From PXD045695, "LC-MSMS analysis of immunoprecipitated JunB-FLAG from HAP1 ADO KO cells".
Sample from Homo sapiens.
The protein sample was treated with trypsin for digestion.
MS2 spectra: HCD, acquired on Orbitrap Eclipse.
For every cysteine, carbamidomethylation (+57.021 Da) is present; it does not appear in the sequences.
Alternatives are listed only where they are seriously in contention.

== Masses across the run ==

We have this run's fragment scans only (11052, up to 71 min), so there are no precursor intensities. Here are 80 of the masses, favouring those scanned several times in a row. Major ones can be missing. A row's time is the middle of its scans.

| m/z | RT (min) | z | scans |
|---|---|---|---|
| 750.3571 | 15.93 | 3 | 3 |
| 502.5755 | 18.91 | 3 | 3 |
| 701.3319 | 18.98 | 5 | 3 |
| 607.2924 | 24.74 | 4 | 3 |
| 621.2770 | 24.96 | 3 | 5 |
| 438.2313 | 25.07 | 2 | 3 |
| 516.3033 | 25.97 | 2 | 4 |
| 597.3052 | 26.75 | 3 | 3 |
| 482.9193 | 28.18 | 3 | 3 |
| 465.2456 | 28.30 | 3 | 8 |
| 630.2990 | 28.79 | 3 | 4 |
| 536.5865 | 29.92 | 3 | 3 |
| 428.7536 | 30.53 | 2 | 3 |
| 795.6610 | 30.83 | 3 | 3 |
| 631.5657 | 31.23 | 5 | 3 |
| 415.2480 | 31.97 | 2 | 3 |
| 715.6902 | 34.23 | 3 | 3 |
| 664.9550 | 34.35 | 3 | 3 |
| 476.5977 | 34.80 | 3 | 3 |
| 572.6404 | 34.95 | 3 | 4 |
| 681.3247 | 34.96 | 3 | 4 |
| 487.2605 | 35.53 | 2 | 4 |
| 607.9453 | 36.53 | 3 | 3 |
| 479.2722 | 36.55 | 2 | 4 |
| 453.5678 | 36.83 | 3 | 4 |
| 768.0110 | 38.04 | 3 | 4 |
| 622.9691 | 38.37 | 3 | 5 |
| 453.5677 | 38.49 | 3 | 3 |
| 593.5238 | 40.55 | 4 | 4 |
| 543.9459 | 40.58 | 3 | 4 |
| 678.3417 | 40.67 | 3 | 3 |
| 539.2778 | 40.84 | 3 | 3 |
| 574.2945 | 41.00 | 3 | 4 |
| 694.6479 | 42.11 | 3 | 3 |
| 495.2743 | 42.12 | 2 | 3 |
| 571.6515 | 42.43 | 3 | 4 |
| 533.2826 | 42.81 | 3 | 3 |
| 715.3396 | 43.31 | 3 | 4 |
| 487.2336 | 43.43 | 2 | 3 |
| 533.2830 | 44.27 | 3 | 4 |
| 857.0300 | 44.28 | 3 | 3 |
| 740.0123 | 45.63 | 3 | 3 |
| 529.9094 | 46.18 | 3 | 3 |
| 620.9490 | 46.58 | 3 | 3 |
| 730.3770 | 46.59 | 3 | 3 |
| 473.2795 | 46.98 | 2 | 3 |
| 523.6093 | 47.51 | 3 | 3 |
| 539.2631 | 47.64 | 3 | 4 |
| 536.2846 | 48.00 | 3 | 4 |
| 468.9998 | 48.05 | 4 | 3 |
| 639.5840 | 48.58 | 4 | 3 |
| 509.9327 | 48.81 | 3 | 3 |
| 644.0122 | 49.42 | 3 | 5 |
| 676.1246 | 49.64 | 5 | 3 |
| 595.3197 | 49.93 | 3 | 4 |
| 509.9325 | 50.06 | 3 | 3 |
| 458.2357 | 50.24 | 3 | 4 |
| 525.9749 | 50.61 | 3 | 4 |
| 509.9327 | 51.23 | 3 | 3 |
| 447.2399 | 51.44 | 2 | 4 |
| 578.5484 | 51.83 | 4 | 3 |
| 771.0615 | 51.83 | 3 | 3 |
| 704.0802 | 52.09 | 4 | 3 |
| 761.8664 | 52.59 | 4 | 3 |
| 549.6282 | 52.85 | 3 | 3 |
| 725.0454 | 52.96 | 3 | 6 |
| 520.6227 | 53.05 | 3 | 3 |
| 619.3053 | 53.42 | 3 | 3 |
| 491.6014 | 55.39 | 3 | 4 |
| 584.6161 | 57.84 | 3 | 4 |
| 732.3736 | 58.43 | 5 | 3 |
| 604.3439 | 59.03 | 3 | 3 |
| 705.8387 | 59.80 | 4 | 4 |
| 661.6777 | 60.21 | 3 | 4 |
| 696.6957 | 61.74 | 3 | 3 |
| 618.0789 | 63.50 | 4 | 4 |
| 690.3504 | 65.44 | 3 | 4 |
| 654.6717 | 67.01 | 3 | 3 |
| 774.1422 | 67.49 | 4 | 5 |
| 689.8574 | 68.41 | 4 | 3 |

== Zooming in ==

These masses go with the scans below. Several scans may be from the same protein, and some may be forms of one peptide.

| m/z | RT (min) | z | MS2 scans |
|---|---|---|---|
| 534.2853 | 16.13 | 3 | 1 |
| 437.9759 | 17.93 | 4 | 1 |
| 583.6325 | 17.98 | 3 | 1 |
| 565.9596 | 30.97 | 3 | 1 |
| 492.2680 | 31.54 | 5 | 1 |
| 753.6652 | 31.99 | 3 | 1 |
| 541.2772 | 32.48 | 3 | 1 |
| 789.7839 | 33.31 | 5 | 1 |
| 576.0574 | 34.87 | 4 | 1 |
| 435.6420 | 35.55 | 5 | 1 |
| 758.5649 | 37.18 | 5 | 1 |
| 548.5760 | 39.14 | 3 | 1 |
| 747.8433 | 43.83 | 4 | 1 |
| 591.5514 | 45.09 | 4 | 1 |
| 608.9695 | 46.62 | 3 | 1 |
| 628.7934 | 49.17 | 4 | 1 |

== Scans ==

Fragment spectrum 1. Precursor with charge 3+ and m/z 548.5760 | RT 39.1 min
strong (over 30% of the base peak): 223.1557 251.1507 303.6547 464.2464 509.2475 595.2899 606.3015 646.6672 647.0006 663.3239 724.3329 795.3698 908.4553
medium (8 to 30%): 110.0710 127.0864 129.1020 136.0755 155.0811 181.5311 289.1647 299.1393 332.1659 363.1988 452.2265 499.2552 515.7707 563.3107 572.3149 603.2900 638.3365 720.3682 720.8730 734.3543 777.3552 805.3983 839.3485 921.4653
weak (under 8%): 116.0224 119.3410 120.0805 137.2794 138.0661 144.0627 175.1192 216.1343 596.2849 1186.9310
Assigned peaks:
- y1 +R, 175.1192
- y3 +GG, 289.1647
- y4 +Y, 452.2265
- y5 +G, 509.2475
- y6 +P, 606.3015
- y6++, 303.6547
- y7 +G, 663.3239
- y7++, 332.1659
- y8 +A, 734.3543
- y9 +A, 805.3983
- a2, 299.1393
- Y immonium, 136.0755
Top candidate: YYEGYYAAGPGYGGR [99%]

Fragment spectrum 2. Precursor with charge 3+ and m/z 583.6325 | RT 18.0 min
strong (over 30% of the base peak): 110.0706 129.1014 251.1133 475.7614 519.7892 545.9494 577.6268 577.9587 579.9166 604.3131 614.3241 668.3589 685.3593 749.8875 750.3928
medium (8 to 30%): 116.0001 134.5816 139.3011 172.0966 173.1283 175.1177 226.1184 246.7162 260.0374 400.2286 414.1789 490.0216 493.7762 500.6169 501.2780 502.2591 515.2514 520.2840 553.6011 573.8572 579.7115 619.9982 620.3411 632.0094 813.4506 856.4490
Assigned peaks:
- y1 +R, 175.1177
- y7++, 475.7614
- y10++ +AAD, 604.3131
- y11++ +K, 668.3589
- y12++ +Y, 749.8875
- y13+++ +H, 545.9494
- b2 +[+42.0106]-AH, 251.1133
- b3 +Y, 414.1789
- precursor-H2O+++, 577.6268
- precursor-NH3+++, 577.9587
- SKRE internal, 501.2780
- H immonium, 110.0706
- y12++ isotope, 750.3928
Top candidate: [+42.0106]-AHYKAADSKREQFR [90%]

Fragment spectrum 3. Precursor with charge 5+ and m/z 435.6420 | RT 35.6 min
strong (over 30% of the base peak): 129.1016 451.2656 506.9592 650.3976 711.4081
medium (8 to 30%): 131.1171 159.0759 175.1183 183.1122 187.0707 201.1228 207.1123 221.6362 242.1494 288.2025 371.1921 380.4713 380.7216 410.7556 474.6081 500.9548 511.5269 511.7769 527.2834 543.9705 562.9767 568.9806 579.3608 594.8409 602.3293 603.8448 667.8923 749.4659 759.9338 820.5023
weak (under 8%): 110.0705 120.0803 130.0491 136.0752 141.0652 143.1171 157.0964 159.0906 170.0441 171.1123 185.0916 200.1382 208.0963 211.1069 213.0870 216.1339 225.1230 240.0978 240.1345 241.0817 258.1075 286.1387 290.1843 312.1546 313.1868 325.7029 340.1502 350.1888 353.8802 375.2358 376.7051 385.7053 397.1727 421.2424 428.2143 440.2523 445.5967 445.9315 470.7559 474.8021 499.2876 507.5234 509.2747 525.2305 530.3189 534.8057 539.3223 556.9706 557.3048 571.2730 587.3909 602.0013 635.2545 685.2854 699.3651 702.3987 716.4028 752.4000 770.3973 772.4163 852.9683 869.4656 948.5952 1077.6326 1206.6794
Assigned peaks:
- y1 +R, 175.1183
- y2 +L, 288.2025
- y3 +Y, 451.2656
- y4 +K, 579.3608
- y4++, 290.1843
- y5 +A, 650.3976
- y5++, 325.7029
- y6 +V, 749.4659
- y6++, 375.2358
- y7 +A, 820.5023
- y7++, 410.7556
- y8 +K, 948.5952
- y8++, 474.8021
- y9 +E, 1077.6326
- y9++, 539.3223
- y10 +E, 1206.6794
- y10++, 603.8448
- y11++ +K, 667.8923
- y11+++, 445.5967
- y12++ +S, 711.4081
- y12+++, 474.6081
- y13++ +P, 759.9338
- y13+++, 506.9592
- y15++ +GE, 852.9683
- y15+++, 568.9806
- y16+++ +V, 602.0013
- b2 +IQ, 242.1494
- b3 +E, 371.1921
- b5 +VG, 527.2834
- y9-H2O++, 530.3189
- y10-H2O++, 594.8409
- y12-H2O++, 702.3987
- b2-NH3, 225.1230
- b5-H2O, 509.2747
- a5, 499.2876
- VG-CO internal, 129.1016
- AV-CO internal, 143.1171
- VG internal, 157.0964
- GE-CO internal, 159.0759
- AV internal, 171.1123
- PS internal, 185.0916
- GE internal, 187.0707
- KA internal, 200.1382
- SK internal, 216.1339
- QE-H2O internal, 240.0978
- QE internal, 258.1075
- EVG internal, 286.1387
- PSK internal, 313.1868
- PSKEE internal, 571.2730
- PSKEEK internal, 699.3651
- Y immonium, 136.0752
- y11+++ isotope, 445.9315
Top candidate: IQEVGEPSKEEKAVAKYLR [99%]

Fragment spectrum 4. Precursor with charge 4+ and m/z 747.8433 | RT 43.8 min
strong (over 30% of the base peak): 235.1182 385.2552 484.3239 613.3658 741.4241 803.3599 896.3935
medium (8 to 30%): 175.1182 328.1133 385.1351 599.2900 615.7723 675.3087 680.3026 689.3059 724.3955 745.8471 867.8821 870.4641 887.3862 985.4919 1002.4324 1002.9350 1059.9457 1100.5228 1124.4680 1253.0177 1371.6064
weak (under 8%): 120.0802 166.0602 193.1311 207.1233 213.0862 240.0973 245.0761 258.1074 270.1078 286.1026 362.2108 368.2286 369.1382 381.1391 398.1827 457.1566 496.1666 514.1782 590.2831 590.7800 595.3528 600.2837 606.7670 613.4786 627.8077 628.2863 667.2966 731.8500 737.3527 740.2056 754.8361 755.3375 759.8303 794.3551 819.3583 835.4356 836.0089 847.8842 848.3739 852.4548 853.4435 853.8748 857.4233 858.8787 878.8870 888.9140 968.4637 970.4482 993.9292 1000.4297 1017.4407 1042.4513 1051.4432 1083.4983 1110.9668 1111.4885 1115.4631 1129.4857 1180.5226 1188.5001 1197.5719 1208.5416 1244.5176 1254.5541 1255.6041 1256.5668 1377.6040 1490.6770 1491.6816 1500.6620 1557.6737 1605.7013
Assigned peaks:
- y1 +R, 175.1182
- y3 +PL, 385.2552
- y3++, 193.1311
- y4 +V, 484.3239
- y5 +E, 613.3658
- y6 +Q, 741.4241
- y7 +E, 870.4641
- y8 +D, 985.4919
- y9 +D, 1100.5228
- y10 +P, 1197.5719
- y10++, 599.2900
- b2 +PH, 235.1182
- b3 +Y, 398.1827
- b8, 1042.4513
- b9 +S, 1129.4857
- b10++ +T, 615.7723
- b11 +F, 1377.6040
- b11++, 689.3059
- b12 +L, 1490.6770
- b12++, 745.8471
- b13 +D, 1605.7013
- b13++, 803.3599
- b14++ +E, 867.8821
- b15++ +G, 896.3935
- b17++ +PD, 1002.4324
- b18++ +D, 1059.9457
- b19++ +E, 1124.4680
- b20++ +Q, 1188.5001
- b21++ +E, 1253.0177
- y3-NH3, 368.2286
- y5-H2O, 595.3528
- y6-NH3, 724.3955
- y6-H2O++, 362.2108
- y7-H2O, 852.4548
- y7-NH3, 853.4435
- y8-NH3, 968.4637
- y9-NH3, 1083.4983
- y10-H2O++, 590.2831
- y10-NH3++, 590.7800
- b10-H2O++, 606.7670
- b11-H2O++, 680.3026
- b13-H2O++, 794.3551
- b14-H2O++, 858.8787
- b15-H2O++, 887.3862
- b19-H2O++, 1115.4631
- a2, 207.1233
- PD internal, 213.0862
- EQ-H2O internal, 240.0973
- DE internal, 245.0761
- EQ internal, 258.1074
- GPD internal, 270.1078
- PDD internal, 328.1133
- GPDD internal, 385.1351
- PDDE internal, 457.1566
- F immonium, 120.0802
- b17++ isotope, 1002.9350
- b12 isotope, 1491.6816
Top candidate: PHYTEERESTFLDEGPDDEQEVPLR [99%]

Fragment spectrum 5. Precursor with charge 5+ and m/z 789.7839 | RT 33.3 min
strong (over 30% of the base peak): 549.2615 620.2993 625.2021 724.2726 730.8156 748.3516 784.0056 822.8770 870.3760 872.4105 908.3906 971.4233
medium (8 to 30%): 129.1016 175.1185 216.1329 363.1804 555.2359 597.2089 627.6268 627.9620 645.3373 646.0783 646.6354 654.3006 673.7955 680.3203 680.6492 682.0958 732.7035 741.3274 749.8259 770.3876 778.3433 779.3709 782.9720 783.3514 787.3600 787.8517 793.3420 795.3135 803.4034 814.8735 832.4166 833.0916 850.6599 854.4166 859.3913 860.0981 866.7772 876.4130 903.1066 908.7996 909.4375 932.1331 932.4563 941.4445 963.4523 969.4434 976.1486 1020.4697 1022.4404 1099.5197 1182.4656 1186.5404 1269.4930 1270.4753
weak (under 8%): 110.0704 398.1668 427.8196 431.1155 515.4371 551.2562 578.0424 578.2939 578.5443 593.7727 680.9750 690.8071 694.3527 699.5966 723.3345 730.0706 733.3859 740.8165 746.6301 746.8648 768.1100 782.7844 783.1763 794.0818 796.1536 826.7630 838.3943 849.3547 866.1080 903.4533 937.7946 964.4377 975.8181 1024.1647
Assigned peaks:
- y1 +R, 175.1185
- y3 +GM, 363.1804
- y4 +W, 549.2615
- y5 +A, 620.2993
- y6 +Q, 748.3516
- y7 +Q, 876.4130
- y8 +S, 963.4523
- y9 +G, 1020.4697
- b11++, 645.3373
- b18+++, 694.3527
- b20+++ +NN, 770.3876
- b21+++ +V, 803.4034
- b22+++ +S, 832.4166
- b23+++ +T, 866.1080
- b24+++ +Q, 908.7996
- b25+++ +S, 937.7946
- b26+++ +N, 975.8181
- y7-NH3, 859.3913
- H immonium, 110.0704
- b26+++ isotope, 976.1486
Top candidate: RTLQMKACATKPEELSVHNNVSTQSNGSQQAWGMR [90%]

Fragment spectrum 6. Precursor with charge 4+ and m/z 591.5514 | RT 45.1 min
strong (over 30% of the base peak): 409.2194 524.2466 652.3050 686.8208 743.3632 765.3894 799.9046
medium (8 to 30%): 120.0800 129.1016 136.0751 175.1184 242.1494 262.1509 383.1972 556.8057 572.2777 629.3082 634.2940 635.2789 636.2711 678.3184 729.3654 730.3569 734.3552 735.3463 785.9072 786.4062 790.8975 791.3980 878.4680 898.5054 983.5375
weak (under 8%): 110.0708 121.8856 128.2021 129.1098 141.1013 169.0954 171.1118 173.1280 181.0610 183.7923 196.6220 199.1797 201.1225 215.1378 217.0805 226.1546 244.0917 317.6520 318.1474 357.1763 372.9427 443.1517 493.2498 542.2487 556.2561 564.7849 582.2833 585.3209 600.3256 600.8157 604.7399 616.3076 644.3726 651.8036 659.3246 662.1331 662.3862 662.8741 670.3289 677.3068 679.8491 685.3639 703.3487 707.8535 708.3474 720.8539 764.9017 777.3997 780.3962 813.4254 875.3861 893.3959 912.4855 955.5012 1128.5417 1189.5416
Assigned peaks:
- y1 +R, 175.1184
- y2 +S, 262.1509
- y3 +F, 409.2194
- y4 +D, 524.2466
- y5 +Q, 652.3050
- y6 +L, 765.3894
- y6++, 383.1972
- y7 +L, 878.4680
- b2 +AP, 169.0954
- b9, 912.4855
- b11++ +SE, 564.7849
- b12++ +E, 629.3082
- b13++ +D, 686.8208
- b14++ +L, 743.3632
- b15++ +L, 799.9046
- b20+++, 730.3569
- y5-H2O, 634.2940
- y5-NH3, 635.2789
- y5-H2O++, 317.6520
- b14-H2O++, 734.3552
- b15-H2O++, 790.8975
- b15-NH3++, 791.3980
- a2, 141.1013
- SE internal, 217.0805
- PK internal, 226.1546
- LQ internal, 242.1494
- QD internal, 244.0917
- LQD internal, 357.1763
- F immonium, 120.0800
Top candidate: APKGSSKQQSEEDLLLQDFSR [99%]

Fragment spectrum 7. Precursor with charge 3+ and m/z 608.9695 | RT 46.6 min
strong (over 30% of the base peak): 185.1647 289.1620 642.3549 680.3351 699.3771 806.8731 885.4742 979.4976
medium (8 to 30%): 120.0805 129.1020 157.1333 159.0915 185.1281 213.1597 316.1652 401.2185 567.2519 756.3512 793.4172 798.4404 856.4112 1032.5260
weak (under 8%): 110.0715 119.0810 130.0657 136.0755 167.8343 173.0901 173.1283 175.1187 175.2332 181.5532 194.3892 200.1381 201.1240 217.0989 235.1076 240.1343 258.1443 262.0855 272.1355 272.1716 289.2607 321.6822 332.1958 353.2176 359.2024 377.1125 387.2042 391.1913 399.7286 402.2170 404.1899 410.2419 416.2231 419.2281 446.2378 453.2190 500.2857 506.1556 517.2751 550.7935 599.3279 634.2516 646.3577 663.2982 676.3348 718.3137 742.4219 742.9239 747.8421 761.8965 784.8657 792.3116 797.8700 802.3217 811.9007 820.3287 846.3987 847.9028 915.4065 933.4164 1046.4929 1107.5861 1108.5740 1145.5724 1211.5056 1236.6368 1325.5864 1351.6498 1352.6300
Assigned peaks:
- y1 +R, 175.1187
- y2 +N, 289.1620
- y3 +D, 404.1899
- y4 +Y, 567.2519
- y5 +L, 680.3351
- y6 +I, 793.4172
- y7 +W, 979.4976
- y8 +K, 1107.5861
- y9 +E, 1236.6368
- y10++ +D, 676.3348
- y11++ +C, 756.3512
- y12++ +T, 806.8731
- y13++ +V, 856.4112
- b2 +IV, 213.1597
- b6, 718.3137
- b7 +K, 846.3987
- b9 +WI, 1145.5724
- y2-NH3, 272.1355
- y11-NH3++, 747.8421
- y12-H2O++, 797.8700
- y13-NH3++, 847.9028
- a2, 185.1647
- VT-CO internal, 173.1283
- VT internal, 201.1240
- EK-H2O internal, 240.1343
- EK internal, 258.1443
- TC internal, 262.0855
- TCD internal, 377.1125
- TCDE internal, 506.1556
- Y immonium, 136.0755
- W immonium, 159.0915
Top candidate: IVTCDEKWILYDNR [99%]
Another precursor seems to contribute: AIFSVGPVSPSR [z=2] - b2 185.1281, b3 332.1958, y3 359.2024, b4 419.2281, y4 446.2378, y6 642.3549, y7 699.3771, y8 798.4404, y9 885.4742

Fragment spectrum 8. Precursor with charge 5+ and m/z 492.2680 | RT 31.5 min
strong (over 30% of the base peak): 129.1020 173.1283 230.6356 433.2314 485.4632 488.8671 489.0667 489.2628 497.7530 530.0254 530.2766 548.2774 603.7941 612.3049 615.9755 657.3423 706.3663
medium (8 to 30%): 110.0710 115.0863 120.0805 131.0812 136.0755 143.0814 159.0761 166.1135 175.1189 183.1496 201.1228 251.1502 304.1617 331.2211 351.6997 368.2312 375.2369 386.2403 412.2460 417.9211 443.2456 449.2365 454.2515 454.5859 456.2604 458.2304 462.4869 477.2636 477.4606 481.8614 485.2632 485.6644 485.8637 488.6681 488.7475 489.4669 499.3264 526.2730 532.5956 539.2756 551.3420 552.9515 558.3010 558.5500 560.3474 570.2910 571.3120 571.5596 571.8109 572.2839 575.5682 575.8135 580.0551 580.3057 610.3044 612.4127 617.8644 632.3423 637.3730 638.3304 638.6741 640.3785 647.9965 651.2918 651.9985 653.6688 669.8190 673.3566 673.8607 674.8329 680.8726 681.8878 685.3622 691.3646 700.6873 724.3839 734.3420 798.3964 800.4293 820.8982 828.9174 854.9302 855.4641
Assigned peaks:
- y1 +R, 175.1189
- y2 +R, 331.2211
- y2++, 166.1135
- y3++ +E, 230.6356
- y5++ +LE, 351.6997
- y6++ +Y, 433.2314
- y7++ +E, 497.7530
- y8++ +T, 548.2774
- y9++ +Q, 612.3049
- y10++ +D, 669.8190
- y11++ +E, 734.3420
- y12++ +K, 798.3964
- y12+++, 532.5956
- y13++ +L, 854.9302
- y13+++, 570.2910
- y14+++ +H, 615.9755
- y15+++ +L, 653.6688
- y16+++ +I, 691.3646
- y17+++ +V, 724.3839
- b2 +GT, 159.0761
- b4 +KV, 386.2403
- b5 +I, 499.3264
- b6 +L, 612.4127
- b7++ +H, 375.2369
- b10++ +LKE, 560.3474
- b11++ +D, 617.8644
- b11+++, 412.2460
- b12++ +Q, 681.8878
- y4-NH3, 572.2839
- y5-NH3, 685.3622
- y7-H2O++, 488.7475
- y8-H2O++, 539.2756
- y9-NH3++, 603.7941
- b4-H2O, 368.2312
- b10-H2O++, 551.3420
- a2, 131.0812
- precursor-H2O^5, 488.6681
- precursor-NH3^5, 488.8671
- LH internal, 251.1502
- H immonium, 110.0710
- Y immonium, 136.0755
- precursor-NH3^5 isotope, 489.0667
- precursor-NH3^5 2nd isotope, 489.2628
- precursor-NH3^5 3rd isotope, 489.4669
Top candidate: GTKVILHLKEDQTEYLEERR [99%]

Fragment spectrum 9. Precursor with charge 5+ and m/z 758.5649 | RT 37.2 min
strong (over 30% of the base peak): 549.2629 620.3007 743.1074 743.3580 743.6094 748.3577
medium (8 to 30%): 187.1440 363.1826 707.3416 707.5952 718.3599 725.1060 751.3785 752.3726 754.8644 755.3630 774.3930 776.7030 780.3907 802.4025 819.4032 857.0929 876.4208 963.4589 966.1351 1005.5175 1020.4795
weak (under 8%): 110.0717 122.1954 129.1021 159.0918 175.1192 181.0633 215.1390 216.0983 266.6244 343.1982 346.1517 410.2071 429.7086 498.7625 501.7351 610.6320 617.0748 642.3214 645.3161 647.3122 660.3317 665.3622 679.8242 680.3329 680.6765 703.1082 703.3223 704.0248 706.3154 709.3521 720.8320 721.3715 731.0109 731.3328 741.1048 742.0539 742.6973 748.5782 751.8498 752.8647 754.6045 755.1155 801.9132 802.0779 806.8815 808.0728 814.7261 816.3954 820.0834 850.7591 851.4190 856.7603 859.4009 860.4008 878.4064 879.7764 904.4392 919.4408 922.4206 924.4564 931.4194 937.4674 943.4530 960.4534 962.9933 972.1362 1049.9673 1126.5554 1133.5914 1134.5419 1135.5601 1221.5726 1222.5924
Relative to scan 5, the neutral mass is about 156.10 Da lighter. Shared peaks include that scan's y1, y3, y4, y5, y6, y7, y8 and y9. Moved by the same mass, divided by the ion's charge: scan 5's b18+++ to 642.3214 (b17+++ here), b20+++ to 718.3599 (b19+++ here), b21+++ to 751.3785 (b20+++ here), b22+++ to 780.3907 (b21+++ here), b24+++ to 856.7603 (b23+++ here).
Assigned peaks:
- y1 +R, 175.1192
- y3 +GM, 363.1826
- y4 +W, 549.2629
- y5 +A, 620.3007
- y6 +Q, 748.3577
- y7 +Q, 876.4208
- y8 +S, 963.4589
- y9 +G, 1020.4795
- b2 +TL, 215.1390
- b3 +Q, 343.1982
- b8, 904.4392
- b10 +TK, 1133.5914
- b12++ +PE, 680.3329
- b17++, 962.9933
- b17+++, 642.3214
- b19+++ +NN, 718.3599
- b20++ +V, 1126.5554
- b20+++, 751.3785
- b21+++ +S, 780.3907
- b23+++ +TQ, 856.7603
- y3-NH3, 346.1517
- y4-NH3++, 266.6244
- y6-NH3, 731.3328
- y7-NH3, 859.4009
- y9-H2O++, 501.7351
- a2, 187.1440
- H immonium, 110.0717
- W immonium, 159.0918
- b23+++ isotope, 857.0929
- y7-NH3 isotope, 860.4008
Top candidate: TLQMKACATKPEELSVHNNVSTQSNGSQQAWGMR [99%]

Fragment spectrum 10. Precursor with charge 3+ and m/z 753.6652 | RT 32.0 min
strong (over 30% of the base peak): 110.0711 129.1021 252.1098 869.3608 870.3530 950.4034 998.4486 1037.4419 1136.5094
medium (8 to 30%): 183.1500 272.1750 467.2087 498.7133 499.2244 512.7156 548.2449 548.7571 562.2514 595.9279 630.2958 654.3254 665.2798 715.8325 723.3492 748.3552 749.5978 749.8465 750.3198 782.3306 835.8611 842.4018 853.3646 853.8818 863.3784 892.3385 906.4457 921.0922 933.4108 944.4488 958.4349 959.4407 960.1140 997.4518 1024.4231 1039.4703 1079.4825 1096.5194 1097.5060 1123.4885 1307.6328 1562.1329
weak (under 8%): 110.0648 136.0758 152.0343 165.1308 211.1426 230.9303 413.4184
Assigned peaks:
- y6, 748.3552
- y7 +D, 863.3784
- y8 +S, 950.4034
- y9 +S, 1037.4419
- y10 +V, 1136.5094
- b2 +LP, 211.1426
- b9, 1024.4231
- b9++, 512.7156
- b10 +V, 1123.4885
- b10++, 562.2514
- b16-H2O++, 869.3608
- a2, 183.1500
- H immonium, 110.0711
Top candidate: LPQDHADSCVVSSDDEELSR [90%]

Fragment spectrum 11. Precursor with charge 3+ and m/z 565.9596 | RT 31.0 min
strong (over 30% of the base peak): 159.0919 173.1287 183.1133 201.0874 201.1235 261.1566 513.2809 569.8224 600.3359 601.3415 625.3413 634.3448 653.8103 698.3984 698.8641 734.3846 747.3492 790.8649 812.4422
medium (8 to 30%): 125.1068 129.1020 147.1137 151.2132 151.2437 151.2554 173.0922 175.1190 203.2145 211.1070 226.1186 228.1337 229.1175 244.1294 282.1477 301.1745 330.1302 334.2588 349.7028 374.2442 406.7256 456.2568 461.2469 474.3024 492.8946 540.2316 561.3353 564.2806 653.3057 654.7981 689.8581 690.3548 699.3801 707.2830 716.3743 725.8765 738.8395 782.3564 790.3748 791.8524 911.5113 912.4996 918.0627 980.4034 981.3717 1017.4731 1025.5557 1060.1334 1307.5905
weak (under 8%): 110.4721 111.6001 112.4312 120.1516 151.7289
Assigned peaks:
- y1 +R, 175.1190
- y4 +TVV, 474.3024
- y5 +S, 561.3353
- y6 +H, 698.3984
- y6++, 349.7028
- y7 +N, 812.4422
- y7++, 406.7256
- y8 +V, 911.5113
- y8++, 456.2568
- y9 +N, 1025.5557
- y9++, 513.2809
- y10++ +L, 569.8224
- y11++ +E, 634.3448
- y12++ +E, 698.8641
- y13++ +A, 734.3846
- b2 +EV, 229.1175
- y11-H2O++, 625.3413
- y12-H2O++, 689.8581
- y12-NH3++, 690.3548
- y13-NH3++, 725.8765
- b2-H2O, 211.1070
- b3-H2O, 282.1477
- b5-H2O, 540.2316
- a2, 201.1235
- AE-CO internal, 173.0922
- AE internal, 201.0874
- LN internal, 228.1337
- AEE internal, 330.1302
Top candidate: EVAEELNVNHSTVVR [99%]

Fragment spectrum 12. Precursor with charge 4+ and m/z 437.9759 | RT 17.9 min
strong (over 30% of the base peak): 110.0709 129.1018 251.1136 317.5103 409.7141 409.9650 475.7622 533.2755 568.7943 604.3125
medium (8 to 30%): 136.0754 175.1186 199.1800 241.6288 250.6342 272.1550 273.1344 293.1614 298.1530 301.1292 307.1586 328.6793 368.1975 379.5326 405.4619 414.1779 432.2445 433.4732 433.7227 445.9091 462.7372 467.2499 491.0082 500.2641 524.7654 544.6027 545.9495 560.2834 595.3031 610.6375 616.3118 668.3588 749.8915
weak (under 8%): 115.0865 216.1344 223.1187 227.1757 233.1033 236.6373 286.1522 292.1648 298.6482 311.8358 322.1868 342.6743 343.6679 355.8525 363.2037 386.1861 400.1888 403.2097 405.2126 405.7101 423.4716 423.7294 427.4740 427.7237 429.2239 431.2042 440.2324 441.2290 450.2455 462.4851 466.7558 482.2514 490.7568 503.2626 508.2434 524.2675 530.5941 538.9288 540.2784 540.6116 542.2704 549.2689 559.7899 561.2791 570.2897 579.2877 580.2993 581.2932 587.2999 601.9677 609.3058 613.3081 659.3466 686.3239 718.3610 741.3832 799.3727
Same neutral mass as scan 2, at another charge and at about the same time. The peaks in common include scan 2's b2, b3, y1, y7++, y10++, y11++, y12++ and y13+++.
Assigned peaks:
- y1 +R, 175.1186
- y2 +F, 322.1868
- y3 +Q, 450.2455
- y4 +E, 579.2877
- y5++ +R, 368.1975
- y6++ +K, 432.2445
- y7++ +S, 475.7622
- y7+++, 317.5103
- y8++ +D, 533.2755
- y8+++, 355.8525
- y9++ +A, 568.7943
- y9+++, 379.5326
- y10++ +A, 604.3125
- y10+++, 403.2097
- y11++ +K, 668.3588
- y11+++, 445.9091
- y12++ +Y, 749.8915
- y12+++, 500.2641
- y13+++ +H, 545.9495
- y13++++, 409.7141
- b2 +[+42.0106]-AH, 251.1136
- b3 +Y, 414.1779
- b4 +K, 542.2704
- b5 +A, 613.3081
- b5++, 307.1586
- b6++ +A, 342.6743
- b7 +D, 799.3727
- b7++, 400.1888
- y4-H2O, 561.2791
- y5-NH3, 718.3610
- y6-NH3++, 423.7294
- y7-H2O++, 466.7558
- y7-NH3++, 467.2499
- y8-NH3++, 524.7654
- y9-H2O++, 559.7899
- y9-NH3++, 560.2834
- y12-NH3++, 741.3832
- b2-H2O, 233.1033
- b5-H2O, 595.3031
- b5-H2O++, 298.1530
- b5-NH3++, 298.6482
- a2, 223.1187
- a3, 386.1861
- precursor-H2O++++, 433.4732
- precursor-NH3++++, 433.7227
- SK internal, 216.1344
- HY-CO internal, 273.1344
- RE internal, 286.1522
- YK internal, 292.1648
- HY internal, 301.1292
- YKA internal, 363.2037
- HYK internal, 429.2239
- H immonium, 110.0709
- Y immonium, 136.0754
- y13++++ isotope, 409.9650
Top candidate: [+42.0106]-AHYKAADSKREQFR [99%]

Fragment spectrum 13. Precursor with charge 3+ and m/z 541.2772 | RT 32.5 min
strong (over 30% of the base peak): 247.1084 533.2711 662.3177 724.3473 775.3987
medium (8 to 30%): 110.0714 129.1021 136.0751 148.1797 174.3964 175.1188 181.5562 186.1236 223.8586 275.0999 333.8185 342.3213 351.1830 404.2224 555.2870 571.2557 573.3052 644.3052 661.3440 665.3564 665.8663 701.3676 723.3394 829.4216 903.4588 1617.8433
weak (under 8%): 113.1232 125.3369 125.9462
Assigned peaks:
- y1 +R, 175.1188
- y3 +QT, 404.2224
- y4 +E, 533.2711
- y5 +E, 662.3177
- y6 +L, 775.3987
- y7 +Q, 903.4588
- y11++, 665.3564
- b12++, 724.3473
- y5-H2O, 644.3052
- b2-H2O, 275.0999
- b5-H2O, 573.3052
- b6-H2O, 701.3676
- b6-H2O++, 351.1830
- b7-H2O, 829.4216
- GK internal, 186.1236
- Y immonium, 136.0751
Top candidate: EYGKLQQLEEQTR [99%]

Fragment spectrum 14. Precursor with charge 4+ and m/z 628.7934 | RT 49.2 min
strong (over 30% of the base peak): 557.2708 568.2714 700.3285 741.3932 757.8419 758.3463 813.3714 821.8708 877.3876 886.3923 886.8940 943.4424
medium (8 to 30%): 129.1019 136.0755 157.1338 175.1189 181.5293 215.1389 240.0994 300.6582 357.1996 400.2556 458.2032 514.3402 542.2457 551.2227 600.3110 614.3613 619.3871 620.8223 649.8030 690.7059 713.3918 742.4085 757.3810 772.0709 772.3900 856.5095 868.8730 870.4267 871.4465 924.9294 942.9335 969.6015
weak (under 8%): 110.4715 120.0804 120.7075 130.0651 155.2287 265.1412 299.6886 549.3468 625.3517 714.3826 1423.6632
Assigned peaks:
- y1 +R, 175.1189
- y4 +SCE, 551.2227
- y8++, 568.2714
- y9++ +Y, 649.8030
- y10++ +T, 700.3285
- y11++ +D, 757.8419
- y12++ +Q, 821.8708
- y13++ +E, 886.3923
- y14++ +L, 942.9335
- b4, 458.2032
- b5 +V, 557.2708
- b7 +AL, 741.3932
- b8 +E, 870.4267
- b15++, 924.9294
- y13-H2O++, 877.3876
- a7, 713.3918
- Y immonium, 136.0755
- y11++ isotope, 758.3463
- y13++ isotope, 886.8940
Top candidate: GREDVALEQDTYWRELSCER [99%]

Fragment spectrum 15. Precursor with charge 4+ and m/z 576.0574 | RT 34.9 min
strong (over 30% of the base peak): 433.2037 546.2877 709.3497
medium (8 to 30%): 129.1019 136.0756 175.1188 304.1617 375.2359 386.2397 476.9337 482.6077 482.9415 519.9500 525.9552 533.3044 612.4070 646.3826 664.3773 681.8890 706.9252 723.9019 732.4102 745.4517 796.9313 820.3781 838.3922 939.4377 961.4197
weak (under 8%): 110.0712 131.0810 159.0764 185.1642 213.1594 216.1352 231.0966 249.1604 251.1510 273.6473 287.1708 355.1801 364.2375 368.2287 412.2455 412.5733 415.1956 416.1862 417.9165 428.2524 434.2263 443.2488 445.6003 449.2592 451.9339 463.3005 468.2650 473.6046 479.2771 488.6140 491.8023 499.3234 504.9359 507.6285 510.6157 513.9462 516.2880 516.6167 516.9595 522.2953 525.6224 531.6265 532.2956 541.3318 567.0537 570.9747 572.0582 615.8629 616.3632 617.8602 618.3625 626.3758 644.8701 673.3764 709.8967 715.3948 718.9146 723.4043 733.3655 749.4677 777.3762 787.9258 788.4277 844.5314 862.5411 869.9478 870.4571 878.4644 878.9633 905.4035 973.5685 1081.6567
Against scan 8, the neutral mass is about 156.10 Da lighter. The peaks in common include that scan's b4, b5, b6, b7++, b11++, b11+++, b12++ and y1. Moved by the same mass, divided by the ion's charge: scan 8's y5++ to 273.6473 (y4++ here), y6++ to 355.1801 (y5++ here).
Assigned peaks:
- y1 +R, 175.1188
- y2 +E, 304.1617
- y3 +E, 433.2037
- y4 +L, 546.2877
- y4++, 273.6473
- y5 +Y, 709.3497
- y5++, 355.1801
- y6 +E, 838.3922
- y7 +T, 939.4377
- b2 +GT, 159.0764
- b3 +K, 287.1708
- b4 +V, 386.2397
- b5 +I, 499.3234
- b6 +L, 612.4070
- b7 +H, 749.4677
- b7++, 375.2359
- b8 +L, 862.5411
- b11++ +KED, 617.8602
- b11+++, 412.2455
- b12++ +Q, 681.8890
- b13++ +T, 732.4102
- b13+++, 488.6140
- b14++ +E, 796.9313
- b14+++, 531.6265
- b15++ +Y, 878.4644
- y3-H2O, 415.1956
- y6-H2O, 820.3781
- b4-H2O, 368.2287
- b8-H2O, 844.5314
- b12-NH3++, 673.3764
- b13-H2O++, 723.4043
- b13-NH3++, 723.9019
- b14-H2O++, 787.9258
- b14-NH3++, 788.4277
- b15-NH3++, 869.9478
- a2, 131.0810
- VI-CO internal, 185.1642
- VI internal, 213.1594
- TE internal, 231.0966
- LH internal, 251.1510
- VILH internal, 463.3005
- H immonium, 110.0712
- Y immonium, 136.0756
- b11++ isotope, 618.3625
- b15-NH3++ isotope, 870.4571
- b15++ isotope, 878.9633
Top candidate: GTKVILHLKEDQTEYLEER [99%]

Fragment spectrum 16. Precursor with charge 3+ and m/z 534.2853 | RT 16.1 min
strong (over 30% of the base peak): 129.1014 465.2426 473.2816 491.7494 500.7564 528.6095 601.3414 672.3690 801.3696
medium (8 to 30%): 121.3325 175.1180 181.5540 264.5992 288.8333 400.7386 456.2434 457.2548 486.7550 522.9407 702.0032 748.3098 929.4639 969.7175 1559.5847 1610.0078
Assigned peaks:
- y1 +R, 175.1180
- y4 +QVA, 473.2816
- y5 +Q, 601.3414
- y6 +A, 672.3690
- y7++ +K, 400.7386
- b6, 801.3696
- b7 +K, 929.4639
- b8++ +A, 500.7564
- b8-H2O++, 491.7494
- precursor-NH3+++, 528.6095
Top candidate: KREEEEKAQQVAR [90%]

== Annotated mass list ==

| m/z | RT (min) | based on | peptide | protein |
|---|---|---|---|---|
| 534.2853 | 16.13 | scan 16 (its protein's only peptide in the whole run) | KREEEEKAQQVAR | HCLS1 (rests on one peptide) |
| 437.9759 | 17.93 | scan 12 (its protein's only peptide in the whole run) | [+42.0106]-AHYKAADSKREQFR | MYCBP (rests on one peptide) |
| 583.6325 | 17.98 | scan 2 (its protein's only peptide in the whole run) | [+42.0106]-AHYKAADSKREQFR | MYCBP (rests on one peptide) |
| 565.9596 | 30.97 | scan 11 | EVAEELNVNHSTVVR | SETMAR |
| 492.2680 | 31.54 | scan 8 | GTKVILHLKEDQTEYLEERR | HSP90AB1 (or a close relative) |
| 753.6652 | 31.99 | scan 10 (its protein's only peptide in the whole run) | LPQDHADSCVVSSDDEELSR | RNF4 (rests on one peptide) |
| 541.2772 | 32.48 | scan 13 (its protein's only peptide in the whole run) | EYGKLQQLEEQTR | BIN3 (rests on one peptide) |
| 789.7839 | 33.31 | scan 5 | RTLQMKACATKPEELSVHNNVSTQSNGSQQAWGMR | EPB41L5 |
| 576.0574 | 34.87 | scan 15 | GTKVILHLKEDQTEYLEER | HSP90AB1 (or a close relative) |
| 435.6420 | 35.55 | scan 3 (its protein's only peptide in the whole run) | IQEVGEPSKEEKAVAKYLR | SEC62 (rests on one peptide) |
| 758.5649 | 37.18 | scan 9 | TLQMKACATKPEELSVHNNVSTQSNGSQQAWGMR | EPB41L5 |
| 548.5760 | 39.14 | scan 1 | YYEGYYAAGPGYGGR | LPP |
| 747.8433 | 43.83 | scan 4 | PHYTEERESTFLDEGPDDEQEVPLR | MAP1A |
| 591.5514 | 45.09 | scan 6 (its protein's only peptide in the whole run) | APKGSSKQQSEEDLLLQDFSR | SSR3 (rests on one peptide) |
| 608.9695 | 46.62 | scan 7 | IVTCDEKWILYDNR | SETMAR |
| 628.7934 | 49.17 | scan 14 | GREDVALEQDTYWRELSCER | MAP1A |

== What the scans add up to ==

- Scans 4 and 14: 2 peptides of Microtubule-associated protein 1A (MAP1A, P78559). These scans cover residues 1685-1704 and 1719-1743 of its 2803 residues.
- Scans 5 and 9: 2 peptides of Band 4.1-like protein 5 (EPB41L5, Q9HCM4). These scans cover residues 378-412 of its 733 residues.
- Scans 7 and 11: 2 peptides of Histone-lysine N-methyltransferase SETMAR (SETMAR, Q53H47). These scans cover residues 431-445 and 492-505 of its 684 residues.
- Scans 8 and 15: 2 peptides of Heat shock protein HSP 90-beta (HSP90AB1, P08238). These scans cover residues 178-197 of its 724 residues. Each could also come from a close relative.